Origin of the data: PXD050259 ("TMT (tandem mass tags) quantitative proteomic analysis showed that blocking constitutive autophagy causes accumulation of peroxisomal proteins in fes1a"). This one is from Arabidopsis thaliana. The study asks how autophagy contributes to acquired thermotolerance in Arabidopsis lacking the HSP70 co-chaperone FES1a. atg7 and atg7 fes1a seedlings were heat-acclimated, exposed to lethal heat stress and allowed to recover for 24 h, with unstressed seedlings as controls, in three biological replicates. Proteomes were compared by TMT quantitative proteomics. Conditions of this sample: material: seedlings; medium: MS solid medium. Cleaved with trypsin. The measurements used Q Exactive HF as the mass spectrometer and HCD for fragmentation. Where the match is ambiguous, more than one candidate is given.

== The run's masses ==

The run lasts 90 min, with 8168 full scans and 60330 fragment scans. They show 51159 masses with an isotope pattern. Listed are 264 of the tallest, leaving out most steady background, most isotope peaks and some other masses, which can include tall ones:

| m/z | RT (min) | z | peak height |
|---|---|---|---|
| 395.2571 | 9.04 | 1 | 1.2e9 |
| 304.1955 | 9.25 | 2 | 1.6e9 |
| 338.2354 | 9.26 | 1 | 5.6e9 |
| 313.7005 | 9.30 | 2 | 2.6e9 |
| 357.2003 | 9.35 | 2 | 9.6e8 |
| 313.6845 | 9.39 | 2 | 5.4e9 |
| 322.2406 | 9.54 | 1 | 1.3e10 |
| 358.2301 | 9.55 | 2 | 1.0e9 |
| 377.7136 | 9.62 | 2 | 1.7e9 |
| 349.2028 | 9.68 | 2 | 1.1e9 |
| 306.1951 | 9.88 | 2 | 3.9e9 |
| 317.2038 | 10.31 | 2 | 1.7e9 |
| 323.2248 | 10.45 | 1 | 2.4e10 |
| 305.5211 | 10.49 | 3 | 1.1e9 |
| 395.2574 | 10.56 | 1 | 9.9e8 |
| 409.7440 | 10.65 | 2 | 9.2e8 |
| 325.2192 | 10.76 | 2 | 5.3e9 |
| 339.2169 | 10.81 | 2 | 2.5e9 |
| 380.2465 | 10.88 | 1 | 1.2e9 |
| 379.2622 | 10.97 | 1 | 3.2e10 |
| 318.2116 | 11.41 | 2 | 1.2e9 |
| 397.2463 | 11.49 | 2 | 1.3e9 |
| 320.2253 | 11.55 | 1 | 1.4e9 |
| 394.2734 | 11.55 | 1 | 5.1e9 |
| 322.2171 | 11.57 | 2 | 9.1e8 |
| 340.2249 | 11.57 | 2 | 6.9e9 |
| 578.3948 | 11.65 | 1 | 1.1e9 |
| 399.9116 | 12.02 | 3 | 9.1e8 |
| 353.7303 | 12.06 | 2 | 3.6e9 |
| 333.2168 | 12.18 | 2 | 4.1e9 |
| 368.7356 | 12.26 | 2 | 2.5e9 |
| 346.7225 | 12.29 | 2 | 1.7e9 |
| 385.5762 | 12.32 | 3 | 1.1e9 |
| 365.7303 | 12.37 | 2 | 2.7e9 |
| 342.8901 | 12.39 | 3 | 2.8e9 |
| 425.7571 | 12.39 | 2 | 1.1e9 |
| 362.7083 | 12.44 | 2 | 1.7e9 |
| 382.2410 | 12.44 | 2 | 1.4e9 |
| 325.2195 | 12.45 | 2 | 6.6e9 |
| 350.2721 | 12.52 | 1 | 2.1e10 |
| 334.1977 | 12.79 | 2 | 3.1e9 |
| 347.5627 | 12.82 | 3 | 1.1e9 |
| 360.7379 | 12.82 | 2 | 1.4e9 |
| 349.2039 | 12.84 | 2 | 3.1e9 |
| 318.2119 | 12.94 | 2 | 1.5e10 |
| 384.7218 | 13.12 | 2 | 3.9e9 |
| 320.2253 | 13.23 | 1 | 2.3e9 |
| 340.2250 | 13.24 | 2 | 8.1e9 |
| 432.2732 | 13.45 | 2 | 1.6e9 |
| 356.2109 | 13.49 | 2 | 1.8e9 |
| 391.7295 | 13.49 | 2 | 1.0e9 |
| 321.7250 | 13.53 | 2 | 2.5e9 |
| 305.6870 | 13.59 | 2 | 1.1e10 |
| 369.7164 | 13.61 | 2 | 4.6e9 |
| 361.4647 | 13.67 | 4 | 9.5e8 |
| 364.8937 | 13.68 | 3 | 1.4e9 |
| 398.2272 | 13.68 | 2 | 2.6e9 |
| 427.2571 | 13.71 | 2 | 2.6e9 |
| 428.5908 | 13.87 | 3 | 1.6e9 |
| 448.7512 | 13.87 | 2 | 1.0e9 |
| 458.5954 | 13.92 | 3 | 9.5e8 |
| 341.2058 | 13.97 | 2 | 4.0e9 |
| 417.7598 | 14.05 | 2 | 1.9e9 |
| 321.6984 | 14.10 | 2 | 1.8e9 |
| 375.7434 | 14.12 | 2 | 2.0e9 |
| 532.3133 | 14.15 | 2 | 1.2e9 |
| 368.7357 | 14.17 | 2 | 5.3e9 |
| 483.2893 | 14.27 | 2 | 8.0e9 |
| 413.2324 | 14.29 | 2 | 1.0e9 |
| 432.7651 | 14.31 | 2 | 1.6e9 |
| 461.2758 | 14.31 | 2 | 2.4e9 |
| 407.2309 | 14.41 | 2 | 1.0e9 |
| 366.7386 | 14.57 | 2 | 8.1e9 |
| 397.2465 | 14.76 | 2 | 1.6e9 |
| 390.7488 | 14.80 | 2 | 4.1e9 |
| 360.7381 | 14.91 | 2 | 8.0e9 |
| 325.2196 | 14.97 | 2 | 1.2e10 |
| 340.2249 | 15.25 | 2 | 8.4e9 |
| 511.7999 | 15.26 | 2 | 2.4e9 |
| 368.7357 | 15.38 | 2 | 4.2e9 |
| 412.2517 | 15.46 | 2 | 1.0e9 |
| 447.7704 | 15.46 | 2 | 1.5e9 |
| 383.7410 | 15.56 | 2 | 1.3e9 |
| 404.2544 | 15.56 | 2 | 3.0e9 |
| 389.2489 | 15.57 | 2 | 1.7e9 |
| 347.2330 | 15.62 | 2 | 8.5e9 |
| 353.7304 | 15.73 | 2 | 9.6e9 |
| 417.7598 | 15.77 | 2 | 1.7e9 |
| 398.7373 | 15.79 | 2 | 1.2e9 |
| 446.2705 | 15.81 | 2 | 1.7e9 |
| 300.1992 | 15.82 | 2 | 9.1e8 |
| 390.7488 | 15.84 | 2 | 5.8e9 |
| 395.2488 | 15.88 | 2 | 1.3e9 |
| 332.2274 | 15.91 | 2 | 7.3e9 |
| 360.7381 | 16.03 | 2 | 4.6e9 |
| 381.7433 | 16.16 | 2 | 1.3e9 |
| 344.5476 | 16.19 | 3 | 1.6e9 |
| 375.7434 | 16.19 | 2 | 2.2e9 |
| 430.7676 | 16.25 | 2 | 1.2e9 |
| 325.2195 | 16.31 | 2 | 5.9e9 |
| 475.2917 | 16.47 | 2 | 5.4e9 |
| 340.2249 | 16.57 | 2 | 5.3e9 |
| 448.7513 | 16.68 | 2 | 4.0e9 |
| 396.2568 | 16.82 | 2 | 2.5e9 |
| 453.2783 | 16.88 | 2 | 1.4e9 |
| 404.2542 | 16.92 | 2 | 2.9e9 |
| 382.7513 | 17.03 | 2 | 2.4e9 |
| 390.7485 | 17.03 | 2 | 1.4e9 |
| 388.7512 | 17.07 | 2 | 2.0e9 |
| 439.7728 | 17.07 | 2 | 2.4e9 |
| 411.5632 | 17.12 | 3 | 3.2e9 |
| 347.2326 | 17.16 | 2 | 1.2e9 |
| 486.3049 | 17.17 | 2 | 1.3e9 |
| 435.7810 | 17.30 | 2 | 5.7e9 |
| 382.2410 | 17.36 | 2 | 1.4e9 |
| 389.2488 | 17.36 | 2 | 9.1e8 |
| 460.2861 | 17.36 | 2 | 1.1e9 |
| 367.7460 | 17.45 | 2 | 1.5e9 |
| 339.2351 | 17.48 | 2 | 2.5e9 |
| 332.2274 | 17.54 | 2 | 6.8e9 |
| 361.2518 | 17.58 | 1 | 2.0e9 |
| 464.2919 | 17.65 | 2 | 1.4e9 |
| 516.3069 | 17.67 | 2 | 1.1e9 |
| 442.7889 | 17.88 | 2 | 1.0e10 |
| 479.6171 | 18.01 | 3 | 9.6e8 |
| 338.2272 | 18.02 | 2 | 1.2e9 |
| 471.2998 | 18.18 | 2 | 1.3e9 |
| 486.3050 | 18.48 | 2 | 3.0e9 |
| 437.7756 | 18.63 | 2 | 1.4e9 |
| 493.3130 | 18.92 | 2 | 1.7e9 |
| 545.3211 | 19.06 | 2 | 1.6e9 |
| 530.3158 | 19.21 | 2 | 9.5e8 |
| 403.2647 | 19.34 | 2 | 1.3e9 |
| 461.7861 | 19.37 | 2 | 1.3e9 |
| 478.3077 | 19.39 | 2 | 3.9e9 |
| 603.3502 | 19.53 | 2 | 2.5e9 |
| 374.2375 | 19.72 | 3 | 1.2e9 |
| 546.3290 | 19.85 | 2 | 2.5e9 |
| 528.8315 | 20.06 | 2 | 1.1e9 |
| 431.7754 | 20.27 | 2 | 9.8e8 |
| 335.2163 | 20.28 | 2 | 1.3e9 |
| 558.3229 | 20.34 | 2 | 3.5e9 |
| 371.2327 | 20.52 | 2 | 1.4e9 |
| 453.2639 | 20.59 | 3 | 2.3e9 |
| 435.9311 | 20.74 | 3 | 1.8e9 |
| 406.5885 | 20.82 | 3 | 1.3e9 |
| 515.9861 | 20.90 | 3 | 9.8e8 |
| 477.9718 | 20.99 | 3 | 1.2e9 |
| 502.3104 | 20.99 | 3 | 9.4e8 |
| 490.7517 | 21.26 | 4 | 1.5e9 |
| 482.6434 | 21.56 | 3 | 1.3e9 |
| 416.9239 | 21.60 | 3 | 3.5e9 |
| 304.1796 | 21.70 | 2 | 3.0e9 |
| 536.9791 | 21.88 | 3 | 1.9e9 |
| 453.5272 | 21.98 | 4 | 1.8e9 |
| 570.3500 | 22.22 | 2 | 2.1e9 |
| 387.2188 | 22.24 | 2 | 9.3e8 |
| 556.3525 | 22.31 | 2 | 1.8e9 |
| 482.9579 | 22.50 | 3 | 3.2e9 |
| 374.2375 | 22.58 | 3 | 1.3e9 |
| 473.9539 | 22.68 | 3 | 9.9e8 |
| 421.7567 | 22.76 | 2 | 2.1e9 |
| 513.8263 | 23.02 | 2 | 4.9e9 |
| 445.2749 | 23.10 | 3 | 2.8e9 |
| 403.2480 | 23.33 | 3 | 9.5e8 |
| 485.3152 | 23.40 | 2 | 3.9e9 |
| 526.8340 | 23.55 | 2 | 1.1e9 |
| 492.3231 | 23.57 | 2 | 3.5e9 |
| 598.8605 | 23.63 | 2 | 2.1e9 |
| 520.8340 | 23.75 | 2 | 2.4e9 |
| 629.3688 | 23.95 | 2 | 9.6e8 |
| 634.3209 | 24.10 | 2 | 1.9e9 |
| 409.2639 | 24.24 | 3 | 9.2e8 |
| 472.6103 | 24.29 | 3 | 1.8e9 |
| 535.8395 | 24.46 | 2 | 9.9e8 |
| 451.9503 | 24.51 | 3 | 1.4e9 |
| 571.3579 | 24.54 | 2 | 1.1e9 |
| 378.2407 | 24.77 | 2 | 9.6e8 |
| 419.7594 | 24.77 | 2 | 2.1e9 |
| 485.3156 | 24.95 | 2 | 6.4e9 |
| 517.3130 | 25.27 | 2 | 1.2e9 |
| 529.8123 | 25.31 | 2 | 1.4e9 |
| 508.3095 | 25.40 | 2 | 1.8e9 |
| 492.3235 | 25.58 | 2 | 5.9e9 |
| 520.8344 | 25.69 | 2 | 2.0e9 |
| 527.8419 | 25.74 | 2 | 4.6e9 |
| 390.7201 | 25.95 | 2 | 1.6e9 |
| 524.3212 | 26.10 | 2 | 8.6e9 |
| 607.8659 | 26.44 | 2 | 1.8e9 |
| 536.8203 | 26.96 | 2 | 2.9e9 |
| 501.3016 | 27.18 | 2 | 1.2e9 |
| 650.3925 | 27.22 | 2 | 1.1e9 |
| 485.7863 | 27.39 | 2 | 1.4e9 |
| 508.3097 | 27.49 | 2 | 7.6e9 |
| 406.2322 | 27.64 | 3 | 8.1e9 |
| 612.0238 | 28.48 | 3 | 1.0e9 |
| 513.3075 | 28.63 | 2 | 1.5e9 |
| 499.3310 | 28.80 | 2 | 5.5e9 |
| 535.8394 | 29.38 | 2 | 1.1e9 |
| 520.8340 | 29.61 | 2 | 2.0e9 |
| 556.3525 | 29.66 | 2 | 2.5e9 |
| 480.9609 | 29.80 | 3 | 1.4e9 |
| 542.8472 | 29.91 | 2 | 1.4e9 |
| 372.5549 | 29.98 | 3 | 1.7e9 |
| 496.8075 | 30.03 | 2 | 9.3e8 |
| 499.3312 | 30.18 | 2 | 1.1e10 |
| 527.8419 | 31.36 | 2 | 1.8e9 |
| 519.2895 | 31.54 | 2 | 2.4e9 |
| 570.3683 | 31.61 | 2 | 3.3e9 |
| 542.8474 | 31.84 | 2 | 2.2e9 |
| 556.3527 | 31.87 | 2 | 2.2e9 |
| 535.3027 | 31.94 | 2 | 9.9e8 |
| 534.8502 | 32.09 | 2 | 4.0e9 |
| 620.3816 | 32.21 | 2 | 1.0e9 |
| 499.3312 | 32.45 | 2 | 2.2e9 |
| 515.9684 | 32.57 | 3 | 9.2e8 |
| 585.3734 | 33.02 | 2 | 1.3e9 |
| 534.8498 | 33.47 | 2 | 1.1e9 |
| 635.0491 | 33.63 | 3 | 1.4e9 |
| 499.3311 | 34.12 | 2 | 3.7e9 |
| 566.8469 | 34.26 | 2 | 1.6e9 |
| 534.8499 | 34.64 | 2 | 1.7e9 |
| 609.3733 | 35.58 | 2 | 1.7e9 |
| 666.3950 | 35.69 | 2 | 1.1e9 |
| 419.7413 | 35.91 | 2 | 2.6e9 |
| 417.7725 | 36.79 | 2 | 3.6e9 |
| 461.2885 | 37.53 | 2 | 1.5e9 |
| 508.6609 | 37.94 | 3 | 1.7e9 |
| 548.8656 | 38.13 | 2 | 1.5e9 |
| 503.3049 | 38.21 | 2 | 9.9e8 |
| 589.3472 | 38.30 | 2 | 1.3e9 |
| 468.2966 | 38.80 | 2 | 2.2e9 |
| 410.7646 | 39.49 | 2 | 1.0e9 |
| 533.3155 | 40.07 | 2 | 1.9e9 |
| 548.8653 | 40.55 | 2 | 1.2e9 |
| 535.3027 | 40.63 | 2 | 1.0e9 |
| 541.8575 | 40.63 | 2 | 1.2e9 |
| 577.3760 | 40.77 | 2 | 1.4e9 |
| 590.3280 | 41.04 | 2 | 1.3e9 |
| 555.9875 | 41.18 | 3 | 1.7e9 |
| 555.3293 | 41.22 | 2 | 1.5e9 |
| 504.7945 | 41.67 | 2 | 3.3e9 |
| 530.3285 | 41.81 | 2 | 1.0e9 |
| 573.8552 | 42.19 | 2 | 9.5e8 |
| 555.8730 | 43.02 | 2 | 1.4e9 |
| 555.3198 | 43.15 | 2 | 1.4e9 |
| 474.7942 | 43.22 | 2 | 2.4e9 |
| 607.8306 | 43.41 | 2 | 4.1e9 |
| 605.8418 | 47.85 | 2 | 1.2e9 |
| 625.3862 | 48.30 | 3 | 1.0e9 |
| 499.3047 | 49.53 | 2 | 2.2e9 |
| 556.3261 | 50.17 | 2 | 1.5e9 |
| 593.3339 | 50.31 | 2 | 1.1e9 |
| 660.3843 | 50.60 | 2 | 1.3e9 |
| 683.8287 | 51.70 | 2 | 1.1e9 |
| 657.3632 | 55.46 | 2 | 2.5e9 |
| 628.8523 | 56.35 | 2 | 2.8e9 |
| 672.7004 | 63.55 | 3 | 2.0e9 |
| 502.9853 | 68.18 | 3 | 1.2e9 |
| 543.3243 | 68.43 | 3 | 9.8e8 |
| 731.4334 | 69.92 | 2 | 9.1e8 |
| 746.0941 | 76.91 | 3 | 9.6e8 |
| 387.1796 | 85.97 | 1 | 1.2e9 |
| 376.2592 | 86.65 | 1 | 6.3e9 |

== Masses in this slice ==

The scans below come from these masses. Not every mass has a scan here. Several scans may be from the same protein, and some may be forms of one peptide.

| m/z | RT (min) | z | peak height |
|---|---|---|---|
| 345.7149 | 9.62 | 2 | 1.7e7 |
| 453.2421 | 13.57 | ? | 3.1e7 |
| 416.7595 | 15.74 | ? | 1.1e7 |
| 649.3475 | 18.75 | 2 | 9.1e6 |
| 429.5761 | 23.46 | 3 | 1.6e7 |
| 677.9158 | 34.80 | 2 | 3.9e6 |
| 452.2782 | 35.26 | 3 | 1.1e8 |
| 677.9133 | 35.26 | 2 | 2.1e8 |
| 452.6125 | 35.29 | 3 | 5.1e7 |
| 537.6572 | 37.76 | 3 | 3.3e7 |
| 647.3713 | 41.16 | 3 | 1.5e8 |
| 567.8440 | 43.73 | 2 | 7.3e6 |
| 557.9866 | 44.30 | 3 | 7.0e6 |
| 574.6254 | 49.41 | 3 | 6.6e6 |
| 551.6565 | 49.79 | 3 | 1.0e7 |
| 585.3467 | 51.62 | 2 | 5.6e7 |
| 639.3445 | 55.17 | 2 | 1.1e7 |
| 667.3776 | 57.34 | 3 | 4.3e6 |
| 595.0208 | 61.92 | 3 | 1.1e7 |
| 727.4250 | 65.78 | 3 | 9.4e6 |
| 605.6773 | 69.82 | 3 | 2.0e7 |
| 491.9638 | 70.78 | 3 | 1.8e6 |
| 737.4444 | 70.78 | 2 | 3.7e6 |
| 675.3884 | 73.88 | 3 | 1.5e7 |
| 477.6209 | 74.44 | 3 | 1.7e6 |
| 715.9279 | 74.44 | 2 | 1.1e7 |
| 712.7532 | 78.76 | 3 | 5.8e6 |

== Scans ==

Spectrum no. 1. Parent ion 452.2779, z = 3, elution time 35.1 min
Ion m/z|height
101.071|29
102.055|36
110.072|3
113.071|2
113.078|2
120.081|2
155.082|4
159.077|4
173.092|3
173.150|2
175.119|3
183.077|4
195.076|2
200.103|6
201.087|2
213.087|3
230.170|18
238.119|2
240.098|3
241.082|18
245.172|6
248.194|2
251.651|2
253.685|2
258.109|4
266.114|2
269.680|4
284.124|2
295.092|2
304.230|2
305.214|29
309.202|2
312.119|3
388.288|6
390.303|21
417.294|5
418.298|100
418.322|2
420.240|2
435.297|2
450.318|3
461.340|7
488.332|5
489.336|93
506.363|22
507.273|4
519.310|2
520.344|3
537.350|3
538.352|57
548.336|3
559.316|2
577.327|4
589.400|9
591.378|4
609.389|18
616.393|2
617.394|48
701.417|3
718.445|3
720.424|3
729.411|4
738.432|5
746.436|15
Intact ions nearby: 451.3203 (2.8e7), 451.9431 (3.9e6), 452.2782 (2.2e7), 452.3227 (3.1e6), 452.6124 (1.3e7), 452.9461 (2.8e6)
Rank 1: (tmtpro)-LAQEASK(tmtpro)
Estimated confidence: firm
Protein: Histone H2B.11 (At5g59910, P40283) (or a close relative)
Marked peaks: 538.352: y_2; 269.680: y_2++; 609.389: y_3; 738.432: y_4; 418.298: b_1; 489.336: b_2; 617.394: b_3; 746.436: b_4; 520.344: y_2-H2O; 591.378: y_3-H2O; 720.424: y_4-H2O; 729.411: b_4-NH3; 390.303: a_1; 461.340: a_2; 589.400: a_3; 718.445: a_4; 159.077: AS internal; 173.092: EA-CO internal; 183.077: EA-H2O internal; 200.103: AQ internal; 201.087: EA internal; 240.098: QE-H2O internal; 258.109: QE internal; 101.071: immonium Q; 102.055: immonium E; 305.214: cleaved tag

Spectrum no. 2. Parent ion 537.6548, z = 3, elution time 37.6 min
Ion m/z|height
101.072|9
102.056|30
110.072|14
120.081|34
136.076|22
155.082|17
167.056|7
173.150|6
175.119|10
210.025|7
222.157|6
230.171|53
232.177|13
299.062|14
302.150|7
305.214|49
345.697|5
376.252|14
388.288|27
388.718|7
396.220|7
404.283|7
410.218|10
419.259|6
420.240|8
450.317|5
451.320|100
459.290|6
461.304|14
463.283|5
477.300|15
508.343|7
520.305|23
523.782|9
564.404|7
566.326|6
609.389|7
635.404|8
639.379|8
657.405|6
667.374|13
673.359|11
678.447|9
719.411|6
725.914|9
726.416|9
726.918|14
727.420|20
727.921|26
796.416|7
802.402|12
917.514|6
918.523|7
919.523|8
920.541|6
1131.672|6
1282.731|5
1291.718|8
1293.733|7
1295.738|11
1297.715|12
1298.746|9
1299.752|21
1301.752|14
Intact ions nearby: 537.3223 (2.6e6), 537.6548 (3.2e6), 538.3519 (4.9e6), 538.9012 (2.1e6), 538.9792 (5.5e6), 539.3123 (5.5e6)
Rank 1: (tmtpro)-NRDEINLK(tmtpro) isolated at M+1
Estimated confidence: firm
Protein: Dynamin-2A (DRP2A, Q9SE83)
Marked peaks: 451.320: y_1; 564.404: y_2; 678.447: y_3; 419.259: b_1; 345.697: b_3++; 410.218: b_4++; 523.782: b_6++; 673.359: b_3-NH3; 802.402: b_4-NH3; 102.056: immonium E; 305.214: cleaved tag

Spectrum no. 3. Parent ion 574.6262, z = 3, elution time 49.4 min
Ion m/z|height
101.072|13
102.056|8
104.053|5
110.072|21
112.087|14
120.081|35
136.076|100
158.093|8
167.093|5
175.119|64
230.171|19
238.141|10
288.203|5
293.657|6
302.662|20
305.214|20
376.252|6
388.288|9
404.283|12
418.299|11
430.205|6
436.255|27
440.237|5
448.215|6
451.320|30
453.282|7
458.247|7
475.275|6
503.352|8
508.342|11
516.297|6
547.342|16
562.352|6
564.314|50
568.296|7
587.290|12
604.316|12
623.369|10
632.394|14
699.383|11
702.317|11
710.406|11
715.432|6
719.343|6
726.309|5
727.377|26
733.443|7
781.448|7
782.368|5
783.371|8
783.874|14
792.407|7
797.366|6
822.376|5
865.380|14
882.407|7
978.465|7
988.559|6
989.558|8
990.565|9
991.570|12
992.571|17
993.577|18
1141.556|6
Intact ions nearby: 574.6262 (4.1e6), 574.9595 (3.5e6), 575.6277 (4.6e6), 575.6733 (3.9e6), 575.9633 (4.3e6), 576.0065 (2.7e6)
Rank 1: (tmtpro)-MQYLYDESGRR
Estimated confidence: firm
Protein: Alanine--glyoxylate aminotransferase 2 homolog 1, mitochondrial (AGT2, Q940M2)
Marked peaks: 175.119: y_1; 475.275: y_4; 238.141: y_4++; 604.316: y_5; 302.662: y_5++; 719.343: y_6; 882.407: y_7; 436.255: b_1; 564.314: b_2; 727.377: b_3; 158.093: y_1-NH3; 458.247: y_4-NH3; 587.290: y_5-NH3; 293.657: y_5-H2O++; 702.317: y_6-NH3; 865.380: y_7-NH3; 978.465: y_8-NH3; 699.383: a_3; 430.205: ESGR internal; 101.072: immonium Q; 102.056: immonium E; 104.053: immonium M; 112.087: immonium R-NH3; 136.076: immonium Y; 305.214: cleaved tag

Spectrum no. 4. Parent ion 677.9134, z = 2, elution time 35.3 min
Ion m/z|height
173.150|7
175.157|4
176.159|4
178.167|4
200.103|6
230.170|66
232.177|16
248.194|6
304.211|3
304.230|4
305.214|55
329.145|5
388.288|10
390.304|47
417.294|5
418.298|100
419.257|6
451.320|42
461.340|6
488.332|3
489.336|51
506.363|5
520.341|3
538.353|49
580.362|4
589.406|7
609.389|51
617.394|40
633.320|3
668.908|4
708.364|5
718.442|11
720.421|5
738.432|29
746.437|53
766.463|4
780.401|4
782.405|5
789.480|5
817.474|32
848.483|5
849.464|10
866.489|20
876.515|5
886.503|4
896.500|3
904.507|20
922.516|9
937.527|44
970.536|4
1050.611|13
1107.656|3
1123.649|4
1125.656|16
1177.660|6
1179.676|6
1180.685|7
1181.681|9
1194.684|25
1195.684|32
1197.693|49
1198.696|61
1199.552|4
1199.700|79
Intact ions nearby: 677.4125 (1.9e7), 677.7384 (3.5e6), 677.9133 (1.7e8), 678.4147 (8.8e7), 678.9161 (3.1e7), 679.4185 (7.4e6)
Same neutral mass as scan 1, in a different charge state and at about the same time. Recurring here: that scan's b_1, b_2, b_3, b_4, y_2, y_3 and y_4.
Rank 1: (tmtpro)-LAQEASK(tmtpro)
Estimated confidence: firm
Protein: Histone H2B.11 (At5g59910, P40283) (or a close relative)
Marked peaks: 451.320: y_1; 538.353: y_2; 609.389: y_3; 738.432: y_4; 866.489: y_5; 937.527: y_6; 418.298: b_1; 489.336: b_2; 617.394: b_3; 746.437: b_4; 817.474: b_5; 904.507: b_6; 520.341: y_2-H2O; 720.421: y_4-H2O; 848.483: y_5-H2O; 849.464: y_5-NH3; 886.503: b_6-H2O; 390.304: a_1; 461.340: a_2; 718.442: a_4; 789.480: a_5; 876.515: a_6; 668.908: prec-H2O++; 200.103: AQ internal; 329.145: AQE internal; 305.214: cleaved tag

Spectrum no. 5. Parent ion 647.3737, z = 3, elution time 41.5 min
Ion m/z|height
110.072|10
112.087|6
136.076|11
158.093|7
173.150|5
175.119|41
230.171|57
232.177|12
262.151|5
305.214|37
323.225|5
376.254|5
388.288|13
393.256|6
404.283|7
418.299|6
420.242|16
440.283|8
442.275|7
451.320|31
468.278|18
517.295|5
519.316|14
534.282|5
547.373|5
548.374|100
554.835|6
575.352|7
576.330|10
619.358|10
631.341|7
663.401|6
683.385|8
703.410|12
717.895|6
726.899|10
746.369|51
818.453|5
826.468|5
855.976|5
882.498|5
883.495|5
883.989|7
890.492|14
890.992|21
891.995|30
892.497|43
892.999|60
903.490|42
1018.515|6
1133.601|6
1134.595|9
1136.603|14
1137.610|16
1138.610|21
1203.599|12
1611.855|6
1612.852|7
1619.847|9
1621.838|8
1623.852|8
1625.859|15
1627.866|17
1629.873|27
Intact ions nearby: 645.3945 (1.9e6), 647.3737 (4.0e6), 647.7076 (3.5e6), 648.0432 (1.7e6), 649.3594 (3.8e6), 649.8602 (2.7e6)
Rank 1: (tmtpro)-K(tmtpro)GQDAEQSLLSR
Estimated confidence: firm
Protein: Dynamin-2A (DRP2A, Q9SE83)
Marked peaks: 175.119: y_1; 262.151: y_2; 575.352: y_5; 703.410: y_6; 903.490: y_8; 1018.515: y_9; 1203.599: y_11; 519.316: b_4++; 554.835: b_5++; 619.358: b_6++; 683.385: b_7++; 726.899: b_8++; 883.495: b_11++; 158.093: y_1-NH3; 717.895: b_8-H2O++; 112.087: immonium R-NH3; 305.214: cleaved tag; 883.989: b_11++ iso1

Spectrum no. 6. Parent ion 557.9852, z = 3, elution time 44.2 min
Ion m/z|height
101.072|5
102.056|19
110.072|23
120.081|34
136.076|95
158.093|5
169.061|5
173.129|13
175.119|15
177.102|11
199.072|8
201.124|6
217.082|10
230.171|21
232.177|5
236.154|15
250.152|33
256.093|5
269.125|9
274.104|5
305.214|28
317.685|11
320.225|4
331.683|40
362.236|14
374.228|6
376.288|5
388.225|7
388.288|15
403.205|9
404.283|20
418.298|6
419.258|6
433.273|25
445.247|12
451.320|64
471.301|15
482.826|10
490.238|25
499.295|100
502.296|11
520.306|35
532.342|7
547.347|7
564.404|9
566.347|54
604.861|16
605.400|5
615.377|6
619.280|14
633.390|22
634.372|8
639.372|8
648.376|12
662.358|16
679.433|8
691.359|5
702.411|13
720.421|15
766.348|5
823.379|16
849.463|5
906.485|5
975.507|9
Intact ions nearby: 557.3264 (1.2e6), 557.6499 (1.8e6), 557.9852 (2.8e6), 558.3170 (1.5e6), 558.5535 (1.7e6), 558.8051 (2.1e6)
Rank 1: (tmtpro)-QSLSEGSLDK(tmtpro)
Estimated confidence: firm
Protein: Dynamin-2A (DRP2A, Q9SE83) (or a close relative)
Marked peaks: 451.320: y_1; 566.347: y_2; 679.433: y_3; 433.273: b_1; 520.306: b_2; 633.390: b_3; 720.421: b_4; 849.463: b_5; 906.485: b_6; 502.296: b_2-H2O; 615.377: b_3-H2O; 702.411: b_4-H2O; 975.507: b_7-H2O; 605.400: a_3; 256.093: SEG-H2O internal; 274.104: SEG internal; 101.072: immonium Q; 102.056: immonium E; 305.214: cleaved tag
Probably mixed in: (tmtpro)-VQK(tmtpro)EDSIGFESGGNR, 4+, precursor 558.55. Ions: 175.119: y_1; 403.205: y_4; 490.238: y_5; 532.342: b_2; 619.280: y_6; 766.348: y_7

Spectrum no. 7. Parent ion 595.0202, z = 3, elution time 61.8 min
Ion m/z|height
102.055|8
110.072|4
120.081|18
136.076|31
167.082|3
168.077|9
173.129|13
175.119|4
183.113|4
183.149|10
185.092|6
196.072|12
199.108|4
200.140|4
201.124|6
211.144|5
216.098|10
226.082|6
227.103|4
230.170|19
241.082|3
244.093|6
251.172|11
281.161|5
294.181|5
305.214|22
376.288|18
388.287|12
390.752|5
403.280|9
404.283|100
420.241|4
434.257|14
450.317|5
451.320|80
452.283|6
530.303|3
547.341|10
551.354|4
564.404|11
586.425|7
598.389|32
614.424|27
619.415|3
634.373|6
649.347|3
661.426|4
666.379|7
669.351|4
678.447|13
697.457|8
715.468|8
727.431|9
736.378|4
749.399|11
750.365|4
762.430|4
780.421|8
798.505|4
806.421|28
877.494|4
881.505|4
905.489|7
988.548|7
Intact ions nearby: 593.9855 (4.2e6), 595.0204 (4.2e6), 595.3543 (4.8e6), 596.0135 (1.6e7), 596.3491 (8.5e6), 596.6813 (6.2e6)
Rank 1: (tmtpro)-EISDGVTVNLK(tmtpro)
Estimated confidence: firm
Protein: MD-2-related lipid-recognition protein ROSY1 (ROSY1, Q9AST8)
Marked peaks: 451.320: y_1; 564.404: y_2; 678.447: y_3; 434.257: b_1; 547.341: b_2; 634.373: b_3; 749.399: b_4; 806.421: b_5; 905.489: b_6; 661.426: y_3-NH3; 877.494: a_6; 102.055: immonium E; 305.214: cleaved tag

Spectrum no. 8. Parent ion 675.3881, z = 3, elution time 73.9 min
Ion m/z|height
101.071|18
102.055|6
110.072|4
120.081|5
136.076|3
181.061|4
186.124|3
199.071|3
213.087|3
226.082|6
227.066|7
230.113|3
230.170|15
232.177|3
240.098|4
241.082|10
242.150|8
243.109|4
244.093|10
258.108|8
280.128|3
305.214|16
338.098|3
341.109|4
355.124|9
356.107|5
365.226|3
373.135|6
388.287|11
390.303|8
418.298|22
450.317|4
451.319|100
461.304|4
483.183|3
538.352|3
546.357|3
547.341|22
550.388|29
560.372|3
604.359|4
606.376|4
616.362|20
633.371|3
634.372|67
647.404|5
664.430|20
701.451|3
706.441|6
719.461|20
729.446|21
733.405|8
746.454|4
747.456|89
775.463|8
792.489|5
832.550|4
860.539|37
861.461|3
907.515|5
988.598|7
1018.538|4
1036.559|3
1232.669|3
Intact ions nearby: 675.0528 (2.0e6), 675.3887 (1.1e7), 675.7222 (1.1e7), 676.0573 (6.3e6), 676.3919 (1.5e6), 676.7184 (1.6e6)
Rank 1: (tmtpro)-IESLIQEDQNVK(tmtpro)
Estimated confidence: firm
Protein: Dynamin-2A (DRP2A, Q9SE83) (or a close relative)
Marked peaks: 451.319: y_1; 550.388: y_2; 664.430: y_3; 792.489: y_4; 907.515: y_5; 1036.559: y_6; 418.298: b_1; 547.341: b_2; 634.372: b_3; 747.456: b_4; 860.539: b_5; 988.598: b_6; 1232.669: b_8; 647.404: y_3-NH3; 775.463: y_4-NH3; 1018.538: y_6-H2O; 616.362: b_3-H2O; 729.446: b_4-H2O; 390.303: a_1; 606.376: a_3; 719.461: a_4; 832.550: a_5; 230.113: QE-CO internal; 240.098: QE-H2O internal; 242.150: IQ internal; 243.109: QN internal; 244.093: DQ internal; 258.108: QE internal; 355.124: QED-H2O internal; 373.135: QED internal; 101.071: immonium Q; 102.055: immonium E; 305.214: cleaved tag

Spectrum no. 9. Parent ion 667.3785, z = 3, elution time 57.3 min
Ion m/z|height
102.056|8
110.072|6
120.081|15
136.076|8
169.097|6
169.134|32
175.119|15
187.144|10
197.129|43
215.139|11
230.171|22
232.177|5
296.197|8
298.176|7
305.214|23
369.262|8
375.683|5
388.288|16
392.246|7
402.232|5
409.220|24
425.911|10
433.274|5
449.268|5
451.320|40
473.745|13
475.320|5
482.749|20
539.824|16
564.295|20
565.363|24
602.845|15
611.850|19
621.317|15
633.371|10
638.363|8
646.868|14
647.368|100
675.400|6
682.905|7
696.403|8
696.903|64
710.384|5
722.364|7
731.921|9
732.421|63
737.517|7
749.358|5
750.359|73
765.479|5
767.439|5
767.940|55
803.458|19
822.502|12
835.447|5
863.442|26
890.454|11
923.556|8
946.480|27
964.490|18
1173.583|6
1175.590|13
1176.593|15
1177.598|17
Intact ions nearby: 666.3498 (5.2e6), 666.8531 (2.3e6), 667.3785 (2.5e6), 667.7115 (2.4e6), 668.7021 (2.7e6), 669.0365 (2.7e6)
Rank 1: (tmtpro)-SGN(deam)GEITITGVTNK(tmtpro)
Estimated confidence: firm
Protein: MD-2-related lipid-recognition protein ROSY1 (ROSY1, Q9AST8)
Marked peaks: 451.320: y_1; 565.363: y_2; 765.479: y_4; 822.502: y_5; 923.556: y_6; 392.246: b_1; 449.268: b_2; 564.295: b_3; 621.317: b_4; 750.359: b_5; 863.442: b_6; 964.490: b_7; 946.480: b_7-H2O; 722.364: a_5; 835.447: a_6; 102.056: immonium E; 305.214: cleaved tag

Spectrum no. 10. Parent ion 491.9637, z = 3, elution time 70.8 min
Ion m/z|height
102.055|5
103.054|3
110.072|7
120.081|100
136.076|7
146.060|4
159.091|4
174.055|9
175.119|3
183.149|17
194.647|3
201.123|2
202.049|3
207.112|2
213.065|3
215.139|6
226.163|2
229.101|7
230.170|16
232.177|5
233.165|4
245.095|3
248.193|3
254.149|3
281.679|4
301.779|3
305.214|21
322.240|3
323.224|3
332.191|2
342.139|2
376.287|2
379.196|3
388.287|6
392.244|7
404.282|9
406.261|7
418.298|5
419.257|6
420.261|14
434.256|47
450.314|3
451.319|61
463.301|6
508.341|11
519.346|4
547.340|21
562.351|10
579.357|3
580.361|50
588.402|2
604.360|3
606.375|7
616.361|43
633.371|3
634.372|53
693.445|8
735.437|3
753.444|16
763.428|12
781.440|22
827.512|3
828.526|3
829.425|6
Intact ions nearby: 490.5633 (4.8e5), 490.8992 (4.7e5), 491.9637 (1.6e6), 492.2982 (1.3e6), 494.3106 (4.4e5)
Rank 1: (tmtpro)-ELSFIEK(tmtpro)
Estimated confidence: firm
Protein: Protein LPA3 (LPA3, Q8H0W0)
Marked peaks: 451.319: y_1; 226.163: y_1++; 580.361: y_2; 693.445: y_3; 434.256: b_1; 547.340: b_2; 634.372: b_3; 781.440: b_4; 562.351: y_2-H2O; 281.679: y_2-H2O++; 616.361: b_3-H2O; 763.428: b_4-H2O; 406.261: a_1; 519.346: a_2; 606.375: a_3; 753.444: a_4; 201.123: LS internal; 102.055: immonium E; 120.081: immonium F; 305.214: cleaved tag

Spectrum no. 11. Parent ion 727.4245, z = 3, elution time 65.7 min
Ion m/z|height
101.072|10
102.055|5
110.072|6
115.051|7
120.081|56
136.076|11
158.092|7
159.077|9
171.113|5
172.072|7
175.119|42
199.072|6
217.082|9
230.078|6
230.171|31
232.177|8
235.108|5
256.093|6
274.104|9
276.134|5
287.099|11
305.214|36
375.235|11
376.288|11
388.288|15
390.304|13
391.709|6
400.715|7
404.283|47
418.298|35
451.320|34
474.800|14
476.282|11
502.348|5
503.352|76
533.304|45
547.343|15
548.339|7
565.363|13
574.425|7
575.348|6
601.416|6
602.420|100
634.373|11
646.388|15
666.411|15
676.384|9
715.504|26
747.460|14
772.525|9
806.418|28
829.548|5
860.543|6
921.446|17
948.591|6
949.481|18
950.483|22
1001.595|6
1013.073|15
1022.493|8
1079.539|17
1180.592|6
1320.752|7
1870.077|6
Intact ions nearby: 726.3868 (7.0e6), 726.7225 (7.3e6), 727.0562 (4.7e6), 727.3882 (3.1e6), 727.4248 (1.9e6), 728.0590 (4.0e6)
Compared with scan 8, the neutral mass is about 156.11 Da heavier. Recurring here: that scan's b_1, b_2, b_3, b_4 and b_5. Shifted by that mass: scan 8's y_4 to 948.591 (y_5 here).
Rank 1: (tmtpro)-IESLIQEDQNVK(tmtpro)R
Estimated confidence: firm
Protein: Dynamin-2A (DRP2A, Q9SE83) (or a close relative)
Marked peaks: 175.119: y_1; 948.591: y_5; 474.800: y_5++; 418.298: b_1; 547.343: b_2; 634.373: b_3; 747.460: b_4; 860.543: b_5; 158.092: y_1-NH3; 390.304: a_1; 101.072: immonium Q; 102.055: immonium E; 305.214: cleaved tag

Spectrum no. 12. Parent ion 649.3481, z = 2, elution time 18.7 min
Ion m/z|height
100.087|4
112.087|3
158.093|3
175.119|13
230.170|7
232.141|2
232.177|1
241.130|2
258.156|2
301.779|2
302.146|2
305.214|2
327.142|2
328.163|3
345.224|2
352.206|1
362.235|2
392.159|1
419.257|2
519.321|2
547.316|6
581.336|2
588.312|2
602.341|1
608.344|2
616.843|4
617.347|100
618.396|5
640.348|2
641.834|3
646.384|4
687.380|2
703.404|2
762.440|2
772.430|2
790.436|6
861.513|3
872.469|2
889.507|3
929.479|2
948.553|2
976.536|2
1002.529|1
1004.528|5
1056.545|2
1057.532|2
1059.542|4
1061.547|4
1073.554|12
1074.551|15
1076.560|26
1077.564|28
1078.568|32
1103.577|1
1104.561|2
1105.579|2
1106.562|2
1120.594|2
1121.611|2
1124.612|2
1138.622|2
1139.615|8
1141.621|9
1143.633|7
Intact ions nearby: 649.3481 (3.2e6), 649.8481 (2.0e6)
Rank 1: (tmtpro)-GGQVGSVSM(ox)R
Estimated confidence: good
Protein: Dynamin-2A (DRP2A, Q9SE83)
Marked peaks: 175.119: y_1; 362.235: b_1; 419.257: b_2; 547.316: b_3; 646.384: b_4; 703.404: b_5; 790.436: b_6; 889.507: b_7; 976.536: b_8; 158.093: y_1-NH3; 258.156: y_2-CH4SO; 392.159: y_3-NH3; 588.312: y_6-CH4SO; 687.380: y_7-CH4SO; 772.430: b_6-H2O; 519.321: a_3; 762.440: a_6; 861.513: a_7; 617.347: prec-CH4SO++; 112.087: immonium R-NH3; 305.214: cleaved tag

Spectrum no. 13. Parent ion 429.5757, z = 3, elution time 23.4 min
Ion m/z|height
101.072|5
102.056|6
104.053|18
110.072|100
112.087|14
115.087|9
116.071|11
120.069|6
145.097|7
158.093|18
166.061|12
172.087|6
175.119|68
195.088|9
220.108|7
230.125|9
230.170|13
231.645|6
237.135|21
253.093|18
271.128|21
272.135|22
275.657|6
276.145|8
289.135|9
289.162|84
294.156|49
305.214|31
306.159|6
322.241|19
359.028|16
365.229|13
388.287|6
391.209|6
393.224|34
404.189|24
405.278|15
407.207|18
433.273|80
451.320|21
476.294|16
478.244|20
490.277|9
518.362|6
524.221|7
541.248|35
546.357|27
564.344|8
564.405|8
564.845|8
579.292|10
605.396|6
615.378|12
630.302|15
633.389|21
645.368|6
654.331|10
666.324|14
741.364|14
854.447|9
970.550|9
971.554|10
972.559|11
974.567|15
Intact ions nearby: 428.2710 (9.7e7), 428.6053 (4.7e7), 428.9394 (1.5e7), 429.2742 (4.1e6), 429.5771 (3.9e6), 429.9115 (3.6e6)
Rank 1: (tmtpro)-QLSIHDNR
Estimated confidence: firm
Protein: Dynamin-2A (DRP2A, Q9SE83) (or a close relative)
Marked peaks: 175.119: y_1; 289.162: y_2; 404.189: y_3; 541.248: y_4; 271.128: y_4++; 654.331: y_5; 741.364: y_6; 854.447: y_7; 433.273: b_1; 546.357: b_2; 633.389: b_3; 158.093: y_1-NH3; 272.135: y_2-NH3; 524.221: y_4-NH3; 615.378: b_3-H2O; 405.278: a_1; 518.362: a_2; 605.396: a_3; 253.093: HD internal; 101.072: immonium Q; 110.072: immonium H; 112.087: immonium R-NH3; 305.214: cleaved tag

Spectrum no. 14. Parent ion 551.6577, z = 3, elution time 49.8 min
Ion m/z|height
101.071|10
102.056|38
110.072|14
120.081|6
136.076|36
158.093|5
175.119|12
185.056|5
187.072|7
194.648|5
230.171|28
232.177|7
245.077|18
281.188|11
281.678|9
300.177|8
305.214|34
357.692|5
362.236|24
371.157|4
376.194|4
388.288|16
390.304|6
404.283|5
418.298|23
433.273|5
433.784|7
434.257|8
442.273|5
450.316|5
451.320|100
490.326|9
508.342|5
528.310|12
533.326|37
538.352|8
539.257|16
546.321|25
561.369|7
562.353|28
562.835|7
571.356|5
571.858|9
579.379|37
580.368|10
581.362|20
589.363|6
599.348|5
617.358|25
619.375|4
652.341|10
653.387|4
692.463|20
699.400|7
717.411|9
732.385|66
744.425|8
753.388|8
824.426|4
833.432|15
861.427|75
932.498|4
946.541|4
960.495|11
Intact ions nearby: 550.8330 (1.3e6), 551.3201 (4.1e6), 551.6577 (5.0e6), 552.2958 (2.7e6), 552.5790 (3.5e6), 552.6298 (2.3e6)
Rank 1: (tmtpro)-GPSADEVLQK(tmtpro) isolated at M+1
Estimated confidence: firm
Protein: Alanine--glyoxylate aminotransferase 2 homolog 1, mitochondrial (AGT2, Q940M2)
Marked peaks: 451.320: y_1; 579.379: y_2; 692.463: y_3; 362.236: b_1; 546.321: b_3; 617.358: b_4; 732.385: b_5; 861.427: b_6; 960.495: b_7; 561.369: y_2-H2O; 562.353: y_2-NH3; 281.678: y_2-NH3++; 528.310: b_3-H2O; 599.348: b_4-H2O; 589.363: a_4; 833.432: a_6; 932.498: a_7; 187.072: AD internal; 245.077: DE internal; 371.157: PSAD internal; 101.071: immonium Q; 102.056: immonium E; 305.214: cleaved tag

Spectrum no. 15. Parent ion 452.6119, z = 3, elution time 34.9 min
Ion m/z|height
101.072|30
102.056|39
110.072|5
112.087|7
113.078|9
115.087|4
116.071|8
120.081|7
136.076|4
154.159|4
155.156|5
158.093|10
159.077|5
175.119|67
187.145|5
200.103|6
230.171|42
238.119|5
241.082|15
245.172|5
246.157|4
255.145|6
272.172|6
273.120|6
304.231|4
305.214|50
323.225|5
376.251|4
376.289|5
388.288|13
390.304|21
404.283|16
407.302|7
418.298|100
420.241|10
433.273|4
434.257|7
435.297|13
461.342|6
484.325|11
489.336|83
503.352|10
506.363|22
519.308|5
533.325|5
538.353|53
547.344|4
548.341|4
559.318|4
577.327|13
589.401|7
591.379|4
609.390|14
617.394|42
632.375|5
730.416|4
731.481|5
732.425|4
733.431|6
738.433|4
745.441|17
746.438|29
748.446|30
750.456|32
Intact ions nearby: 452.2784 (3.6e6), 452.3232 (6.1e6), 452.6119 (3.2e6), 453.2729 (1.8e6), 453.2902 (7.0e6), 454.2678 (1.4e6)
Rank 1: (tmtpro)-LAQEASK(tmtpro) isolated at M+1
Estimated confidence: firm
Protein: Histone H2B.11 (At5g59910, P40283) (or a close relative)
Marked peaks: 538.353: y_2; 609.390: y_3; 738.433: y_4; 418.298: b_1; 489.336: b_2; 617.394: b_3; 746.438: b_4; 591.379: y_3-H2O; 390.304: a_1; 461.342: a_2; 589.401: a_3; 101.072: immonium Q; 102.056: immonium E; 305.214: cleaved tag

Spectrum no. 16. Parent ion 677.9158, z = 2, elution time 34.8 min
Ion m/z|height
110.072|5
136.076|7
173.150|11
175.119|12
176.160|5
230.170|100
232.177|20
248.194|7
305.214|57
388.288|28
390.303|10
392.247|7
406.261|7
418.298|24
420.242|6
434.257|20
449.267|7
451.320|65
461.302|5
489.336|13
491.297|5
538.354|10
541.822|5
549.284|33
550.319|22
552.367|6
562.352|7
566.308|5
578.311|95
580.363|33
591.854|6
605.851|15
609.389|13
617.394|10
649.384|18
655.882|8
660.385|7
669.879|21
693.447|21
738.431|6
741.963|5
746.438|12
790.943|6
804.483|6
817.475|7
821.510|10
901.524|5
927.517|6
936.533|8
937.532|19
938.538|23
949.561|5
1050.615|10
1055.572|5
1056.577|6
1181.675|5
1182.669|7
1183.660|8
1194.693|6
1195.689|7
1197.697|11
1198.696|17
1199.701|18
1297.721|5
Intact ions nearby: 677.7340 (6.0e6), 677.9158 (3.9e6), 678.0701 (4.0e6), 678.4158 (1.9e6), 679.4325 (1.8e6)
The same precursor as scan 4. Recurring here: scan 4's b_3, b_4, b_5, y_1, y_2, y_3, y_4 and y_6.
Rank 1: (tmtpro)-LAQEASK(tmtpro)
Estimated confidence: firm
Protein: Histone H2B.11 (At5g59910, P40283) (or a close relative)
Marked peaks: 451.320: y_1; 538.354: y_2; 609.389: y_3; 738.431: y_4; 937.532: y_6; 418.298: b_1; 489.336: b_2; 617.394: b_3; 746.438: b_4; 817.475: b_5; 390.303: a_1; 305.214: cleaved tag

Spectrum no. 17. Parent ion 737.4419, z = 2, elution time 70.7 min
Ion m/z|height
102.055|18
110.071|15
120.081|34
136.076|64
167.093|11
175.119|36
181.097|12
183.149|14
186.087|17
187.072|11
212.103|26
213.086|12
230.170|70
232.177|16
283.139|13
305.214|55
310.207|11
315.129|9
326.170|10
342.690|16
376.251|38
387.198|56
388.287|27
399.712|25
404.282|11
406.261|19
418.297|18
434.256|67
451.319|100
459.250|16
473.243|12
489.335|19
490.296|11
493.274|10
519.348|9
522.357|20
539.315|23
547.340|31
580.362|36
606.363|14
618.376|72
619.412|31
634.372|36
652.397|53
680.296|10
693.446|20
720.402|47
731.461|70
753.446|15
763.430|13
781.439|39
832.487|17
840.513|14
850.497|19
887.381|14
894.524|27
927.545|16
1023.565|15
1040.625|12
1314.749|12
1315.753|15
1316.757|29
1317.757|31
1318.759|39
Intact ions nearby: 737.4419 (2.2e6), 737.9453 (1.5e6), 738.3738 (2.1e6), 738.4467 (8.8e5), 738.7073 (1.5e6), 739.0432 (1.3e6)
The same neutral mass as scan 10, at another charge and at about the same time. Recurring here: that scan's b_1, b_2, b_3, b_4, y_1, y_2 and y_3.
Rank 1: (tmtpro)-ELSFIEK(tmtpro)
Estimated confidence: firm
Protein: Protein LPA3 (LPA3, Q8H0W0)
Marked peaks: 451.319: y_1; 580.362: y_2; 693.446: y_3; 840.513: y_4; 927.545: y_5; 1040.625: y_6; 434.256: b_1; 547.340: b_2; 634.372: b_3; 781.439: b_4; 894.524: b_5; 1023.565: b_6; 763.430: b_4-H2O; 406.261: a_1; 519.348: a_2; 753.446: a_4; 102.055: immonium E; 120.081: immonium F; 305.214: cleaved tag
Probably mixed in: (tmtpro)-AYLPTLYAEGPSGSDPDR, 3+, precursor 738.37. Ions: 175.119: y_1; 387.198: y_3; 539.315: b_2; 652.397: b_3; 850.497: b_5; 887.381: y_9

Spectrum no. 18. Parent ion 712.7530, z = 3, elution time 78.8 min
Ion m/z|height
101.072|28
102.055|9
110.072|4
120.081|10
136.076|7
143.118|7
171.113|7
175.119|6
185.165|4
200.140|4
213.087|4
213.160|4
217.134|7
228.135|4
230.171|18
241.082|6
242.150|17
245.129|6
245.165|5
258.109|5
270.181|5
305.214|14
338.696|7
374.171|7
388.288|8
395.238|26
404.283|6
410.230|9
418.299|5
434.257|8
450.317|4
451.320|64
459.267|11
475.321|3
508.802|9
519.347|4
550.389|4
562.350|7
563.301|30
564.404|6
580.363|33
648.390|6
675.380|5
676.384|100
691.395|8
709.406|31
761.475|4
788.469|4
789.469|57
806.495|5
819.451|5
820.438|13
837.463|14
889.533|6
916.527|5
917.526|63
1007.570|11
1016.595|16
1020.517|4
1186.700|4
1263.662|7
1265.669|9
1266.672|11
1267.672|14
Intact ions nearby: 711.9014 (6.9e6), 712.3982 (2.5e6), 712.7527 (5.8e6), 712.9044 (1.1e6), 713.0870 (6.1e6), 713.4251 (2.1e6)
Rank 1: (tmtpro)-EELLQVLGLQEEK(tmtpro)
Estimated confidence: firm
Protein: Protein LPA3 (LPA3, Q8H0W0)
Marked peaks: 451.320: y_1; 580.363: y_2; 709.406: y_3; 837.463: y_4; 1007.570: y_6; 434.257: b_1; 563.301: b_2; 676.384: b_3; 789.469: b_4; 917.526: b_5; 1016.595: b_6; 1186.700: b_8; 562.350: y_2-H2O; 691.395: y_3-H2O; 819.451: y_4-H2O; 820.438: y_4-NH3; 410.230: y_4-H2O++; 648.390: a_3; 761.475: a_4; 889.533: a_5; 143.118: LG-CO internal; 171.113: LG internal; 185.165: VL-CO internal; 200.140: QV-CO internal; 213.160: VL internal; 228.135: QV internal; 242.150: LQ internal; 258.109: QE internal; 270.181: VLG internal; 101.072: immonium Q; 102.055: immonium E; 305.214: cleaved tag

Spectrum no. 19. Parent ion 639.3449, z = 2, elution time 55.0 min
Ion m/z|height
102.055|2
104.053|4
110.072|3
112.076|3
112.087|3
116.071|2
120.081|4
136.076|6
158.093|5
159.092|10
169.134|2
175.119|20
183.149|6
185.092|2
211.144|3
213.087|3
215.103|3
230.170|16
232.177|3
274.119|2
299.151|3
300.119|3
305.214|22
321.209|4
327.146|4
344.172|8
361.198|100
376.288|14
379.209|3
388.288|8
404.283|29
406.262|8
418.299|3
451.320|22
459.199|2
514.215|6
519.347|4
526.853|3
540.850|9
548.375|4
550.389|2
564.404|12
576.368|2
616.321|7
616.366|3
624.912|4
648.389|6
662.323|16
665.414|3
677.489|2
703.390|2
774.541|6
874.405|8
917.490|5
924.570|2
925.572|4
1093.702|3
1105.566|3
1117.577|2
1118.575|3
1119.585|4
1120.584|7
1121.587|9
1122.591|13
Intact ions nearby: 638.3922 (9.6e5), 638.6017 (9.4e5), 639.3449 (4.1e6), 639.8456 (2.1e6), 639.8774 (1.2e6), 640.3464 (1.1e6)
Rank 1: (tmtpro)-VPDSVDWR
Estimated confidence: firm
Protein: At1g09850 (XBCP3, Q0WVJ5)
Marked peaks: 175.119: y_1; 361.198: y_2; 662.323: y_5; 874.405: y_7; 404.283: b_1; 616.366: b_3; 703.390: b_4; 917.490: b_6; 158.093: y_1-NH3; 344.172: y_2-NH3; 459.199: y_3-NH3; 376.288: a_1; 185.092: PD-CO internal; 213.087: PD internal; 215.103: VD internal; 300.119: PDS internal; 514.215: PDSVD internal; 112.087: immonium R-NH3; 159.092: immonium W; 305.214: cleaved tag

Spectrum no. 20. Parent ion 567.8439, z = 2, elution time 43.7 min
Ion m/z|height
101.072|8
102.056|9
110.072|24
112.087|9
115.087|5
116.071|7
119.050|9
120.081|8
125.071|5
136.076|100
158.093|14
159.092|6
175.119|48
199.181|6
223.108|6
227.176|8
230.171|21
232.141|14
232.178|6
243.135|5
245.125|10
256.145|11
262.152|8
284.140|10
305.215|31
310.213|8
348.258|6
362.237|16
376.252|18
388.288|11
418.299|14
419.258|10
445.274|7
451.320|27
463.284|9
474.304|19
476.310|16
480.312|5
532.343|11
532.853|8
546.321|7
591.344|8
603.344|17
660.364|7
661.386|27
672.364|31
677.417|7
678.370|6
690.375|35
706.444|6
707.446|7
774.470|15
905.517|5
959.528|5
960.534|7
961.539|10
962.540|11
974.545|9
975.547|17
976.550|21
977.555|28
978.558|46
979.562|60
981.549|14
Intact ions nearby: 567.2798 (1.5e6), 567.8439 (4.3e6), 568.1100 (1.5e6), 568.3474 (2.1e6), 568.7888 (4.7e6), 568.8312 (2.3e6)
Rank 1: (tmtpro)-NIELVSR
Estimated confidence: good
Runners-up: (tmtpro)-NLELVSR - speculative; (tmtpro)-NIEIVSR - speculative
I/L variants: identical fragment masses.
Protein: Glycerol-3-phosphate 2-O-acyltransferase 4 (GPAT4, Q9LMM0) (or a close relative)
Marked peaks, taking the likeliest candidate: 175.119: y_1; 262.152: y_2; 474.304: y_4; 603.344: y_5; 419.258: b_1; 532.343: b_2; 661.386: b_3; 774.470: b_4; 158.093: y_1-NH3; 245.125: y_2-NH3; 102.056: immonium E; 112.087: immonium R-NH3; 305.215: cleaved tag

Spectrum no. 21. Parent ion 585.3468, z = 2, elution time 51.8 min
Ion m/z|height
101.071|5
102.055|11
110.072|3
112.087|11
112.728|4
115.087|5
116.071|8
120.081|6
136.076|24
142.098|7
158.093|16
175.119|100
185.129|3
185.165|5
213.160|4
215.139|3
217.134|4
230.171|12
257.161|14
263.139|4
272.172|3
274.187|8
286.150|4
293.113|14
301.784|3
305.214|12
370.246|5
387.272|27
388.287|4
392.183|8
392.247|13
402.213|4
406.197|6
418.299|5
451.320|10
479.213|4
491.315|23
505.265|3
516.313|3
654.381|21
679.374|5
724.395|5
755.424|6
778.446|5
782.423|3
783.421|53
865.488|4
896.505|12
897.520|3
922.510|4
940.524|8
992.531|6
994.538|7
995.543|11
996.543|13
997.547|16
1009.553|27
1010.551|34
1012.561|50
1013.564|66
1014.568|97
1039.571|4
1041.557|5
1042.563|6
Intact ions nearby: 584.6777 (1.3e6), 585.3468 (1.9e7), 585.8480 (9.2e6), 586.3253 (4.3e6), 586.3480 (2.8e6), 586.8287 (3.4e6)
Rank 1: (tmtpro)-SVYEIVR
Estimated confidence: firm
Protein: Alanine--glyoxylate aminotransferase 2 homolog 1, mitochondrial (AGT2, Q940M2)
Marked peaks: 175.119: y_1; 274.187: y_2; 387.272: y_3; 516.313: y_4; 679.374: y_5; 778.446: y_6; 392.247: b_1; 491.315: b_2; 654.381: b_3; 783.421: b_4; 896.505: b_5; 158.093: y_1-NH3; 257.161: y_2-NH3; 370.246: y_3-NH3; 755.424: a_4; 392.183: VYE internal; 406.197: YEI internal; 505.265: VYEI internal; 102.055: immonium E; 112.087: immonium R-NH3; 136.076: immonium Y; 305.214: cleaved tag

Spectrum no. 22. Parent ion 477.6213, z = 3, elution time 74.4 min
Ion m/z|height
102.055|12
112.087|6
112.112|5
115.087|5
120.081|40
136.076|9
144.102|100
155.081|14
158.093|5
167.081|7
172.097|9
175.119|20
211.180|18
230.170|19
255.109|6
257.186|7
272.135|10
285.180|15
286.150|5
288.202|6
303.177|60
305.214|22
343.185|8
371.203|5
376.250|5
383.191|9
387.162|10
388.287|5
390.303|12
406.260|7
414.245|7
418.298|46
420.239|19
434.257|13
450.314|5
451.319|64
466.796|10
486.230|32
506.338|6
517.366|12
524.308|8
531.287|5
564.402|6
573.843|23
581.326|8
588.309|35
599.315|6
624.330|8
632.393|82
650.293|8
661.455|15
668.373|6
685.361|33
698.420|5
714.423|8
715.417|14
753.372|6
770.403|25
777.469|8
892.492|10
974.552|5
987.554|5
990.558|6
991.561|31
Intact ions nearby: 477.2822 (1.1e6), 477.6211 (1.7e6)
Rank 1: (tmtpro)-LVDLPGLDQR isolated at M+1
Estimated confidence: good
Protein: Dynamin-2A (DRP2A, Q9SE83)
Marked peaks: 175.119: y_1; 303.177: y_2; 531.287: y_4; 588.309: y_5; 685.361: y_6; 343.185: y_6++; 418.298: b_1; 517.366: b_2; 632.393: b_3; 158.093: y_1-NH3; 286.150: y_2-NH3; 390.303: a_1; 715.417: prec++; 383.191: DLPG internal; 112.087: immonium R-NH3; 305.214: cleaved tag

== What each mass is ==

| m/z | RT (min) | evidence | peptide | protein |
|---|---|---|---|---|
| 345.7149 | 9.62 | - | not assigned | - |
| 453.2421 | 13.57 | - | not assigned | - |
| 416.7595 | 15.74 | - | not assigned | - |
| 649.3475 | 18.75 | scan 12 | (tmtpro)-GGQVGSVSM(ox)R | DRP2A |
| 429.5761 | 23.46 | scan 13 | (tmtpro)-QLSIHDNR | DRP2A (or a close relative) |
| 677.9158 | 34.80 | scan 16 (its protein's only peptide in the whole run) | (tmtpro)-LAQEASK(tmtpro) | At5g59910 (or a close relative) (rests on one peptide) |
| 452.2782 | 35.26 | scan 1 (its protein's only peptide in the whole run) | (tmtpro)-LAQEASK(tmtpro) | At5g59910 (or a close relative) (rests on one peptide) |
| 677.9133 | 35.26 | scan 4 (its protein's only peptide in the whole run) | (tmtpro)-LAQEASK(tmtpro) | At5g59910 (or a close relative) (rests on one peptide) |
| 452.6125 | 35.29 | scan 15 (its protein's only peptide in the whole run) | (tmtpro)-LAQEASK(tmtpro) isolated at M+1 | At5g59910 (or a close relative) (rests on one peptide) |
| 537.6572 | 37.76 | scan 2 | (tmtpro)-NRDEINLK(tmtpro) isolated at M+1 | DRP2A |
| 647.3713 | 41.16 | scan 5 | (tmtpro)-K(tmtpro)GQDAEQSLLSR | DRP2A |
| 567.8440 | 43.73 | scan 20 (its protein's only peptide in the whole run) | (tmtpro)-NIELVSR | GPAT4 (or a close relative) (rests on one peptide) |
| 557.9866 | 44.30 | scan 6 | (tmtpro)-QSLSEGSLDK(tmtpro) | DRP2A (or a close relative) |
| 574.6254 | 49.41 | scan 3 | (tmtpro)-MQYLYDESGRR | AGT2 |
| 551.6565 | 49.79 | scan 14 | (tmtpro)-GPSADEVLQK(tmtpro) isolated at M+1 | AGT2 |
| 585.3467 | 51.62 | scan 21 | (tmtpro)-SVYEIVR | AGT2 |
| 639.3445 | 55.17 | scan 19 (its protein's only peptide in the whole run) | (tmtpro)-VPDSVDWR | XBCP3 (rests on one peptide) |
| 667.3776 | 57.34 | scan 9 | (tmtpro)-SGN(deam)GEITITGVTNK(tmtpro) | ROSY1 |
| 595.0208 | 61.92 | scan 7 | (tmtpro)-EISDGVTVNLK(tmtpro) | ROSY1 |
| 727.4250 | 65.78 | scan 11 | (tmtpro)-IESLIQEDQNVK(tmtpro)R | DRP2A (or a close relative) |
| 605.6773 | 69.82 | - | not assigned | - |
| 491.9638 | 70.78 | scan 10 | (tmtpro)-ELSFIEK(tmtpro) | LPA3 |
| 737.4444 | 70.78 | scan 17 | (tmtpro)-ELSFIEK(tmtpro) | LPA3 |
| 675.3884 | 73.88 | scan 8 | (tmtpro)-IESLIQEDQNVK(tmtpro) | DRP2A (or a close relative) |
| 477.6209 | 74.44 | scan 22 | (tmtpro)-LVDLPGLDQR isolated at M+1 | DRP2A |
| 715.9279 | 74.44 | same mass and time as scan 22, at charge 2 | (tmtpro)-LVDLPGLDQR isolated at M+1 | DRP2A |
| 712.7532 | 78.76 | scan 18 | (tmtpro)-EELLQVLGLQEEK(tmtpro) | LPA3 |

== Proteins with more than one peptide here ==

- Scans 2, 5, 6, 8, 11, 12, 13 and 22: 8 peptides of Dynamin-2A (DRP2A, Q9SE83). These scans cover residues 123-130, 141-150, 519-530, 699-718, 784-796 and 814-821 of its 914 residues. 4 of the peptides could also come from a close relative.
- Scans 3, 14 and 21: 3 peptides of Alanine--glyoxylate aminotransferase 2 homolog 1, mitochondrial (AGT2, Q940M2). These scans cover residues 53-62, 86-96 and 275-281 of its 476 residues.
- Scans 7 and 9: 2 peptides of MD-2-related lipid-recognition protein ROSY1 (ROSY1, Q9AST8). These scans cover residues 53-77 of its 160 residues.
- Scans 10, 17 and 18: 2 peptides of Protein LPA3 (LPA3, Q8H0W0). These scans cover residues 202-208 and 315-327 of its 358 residues.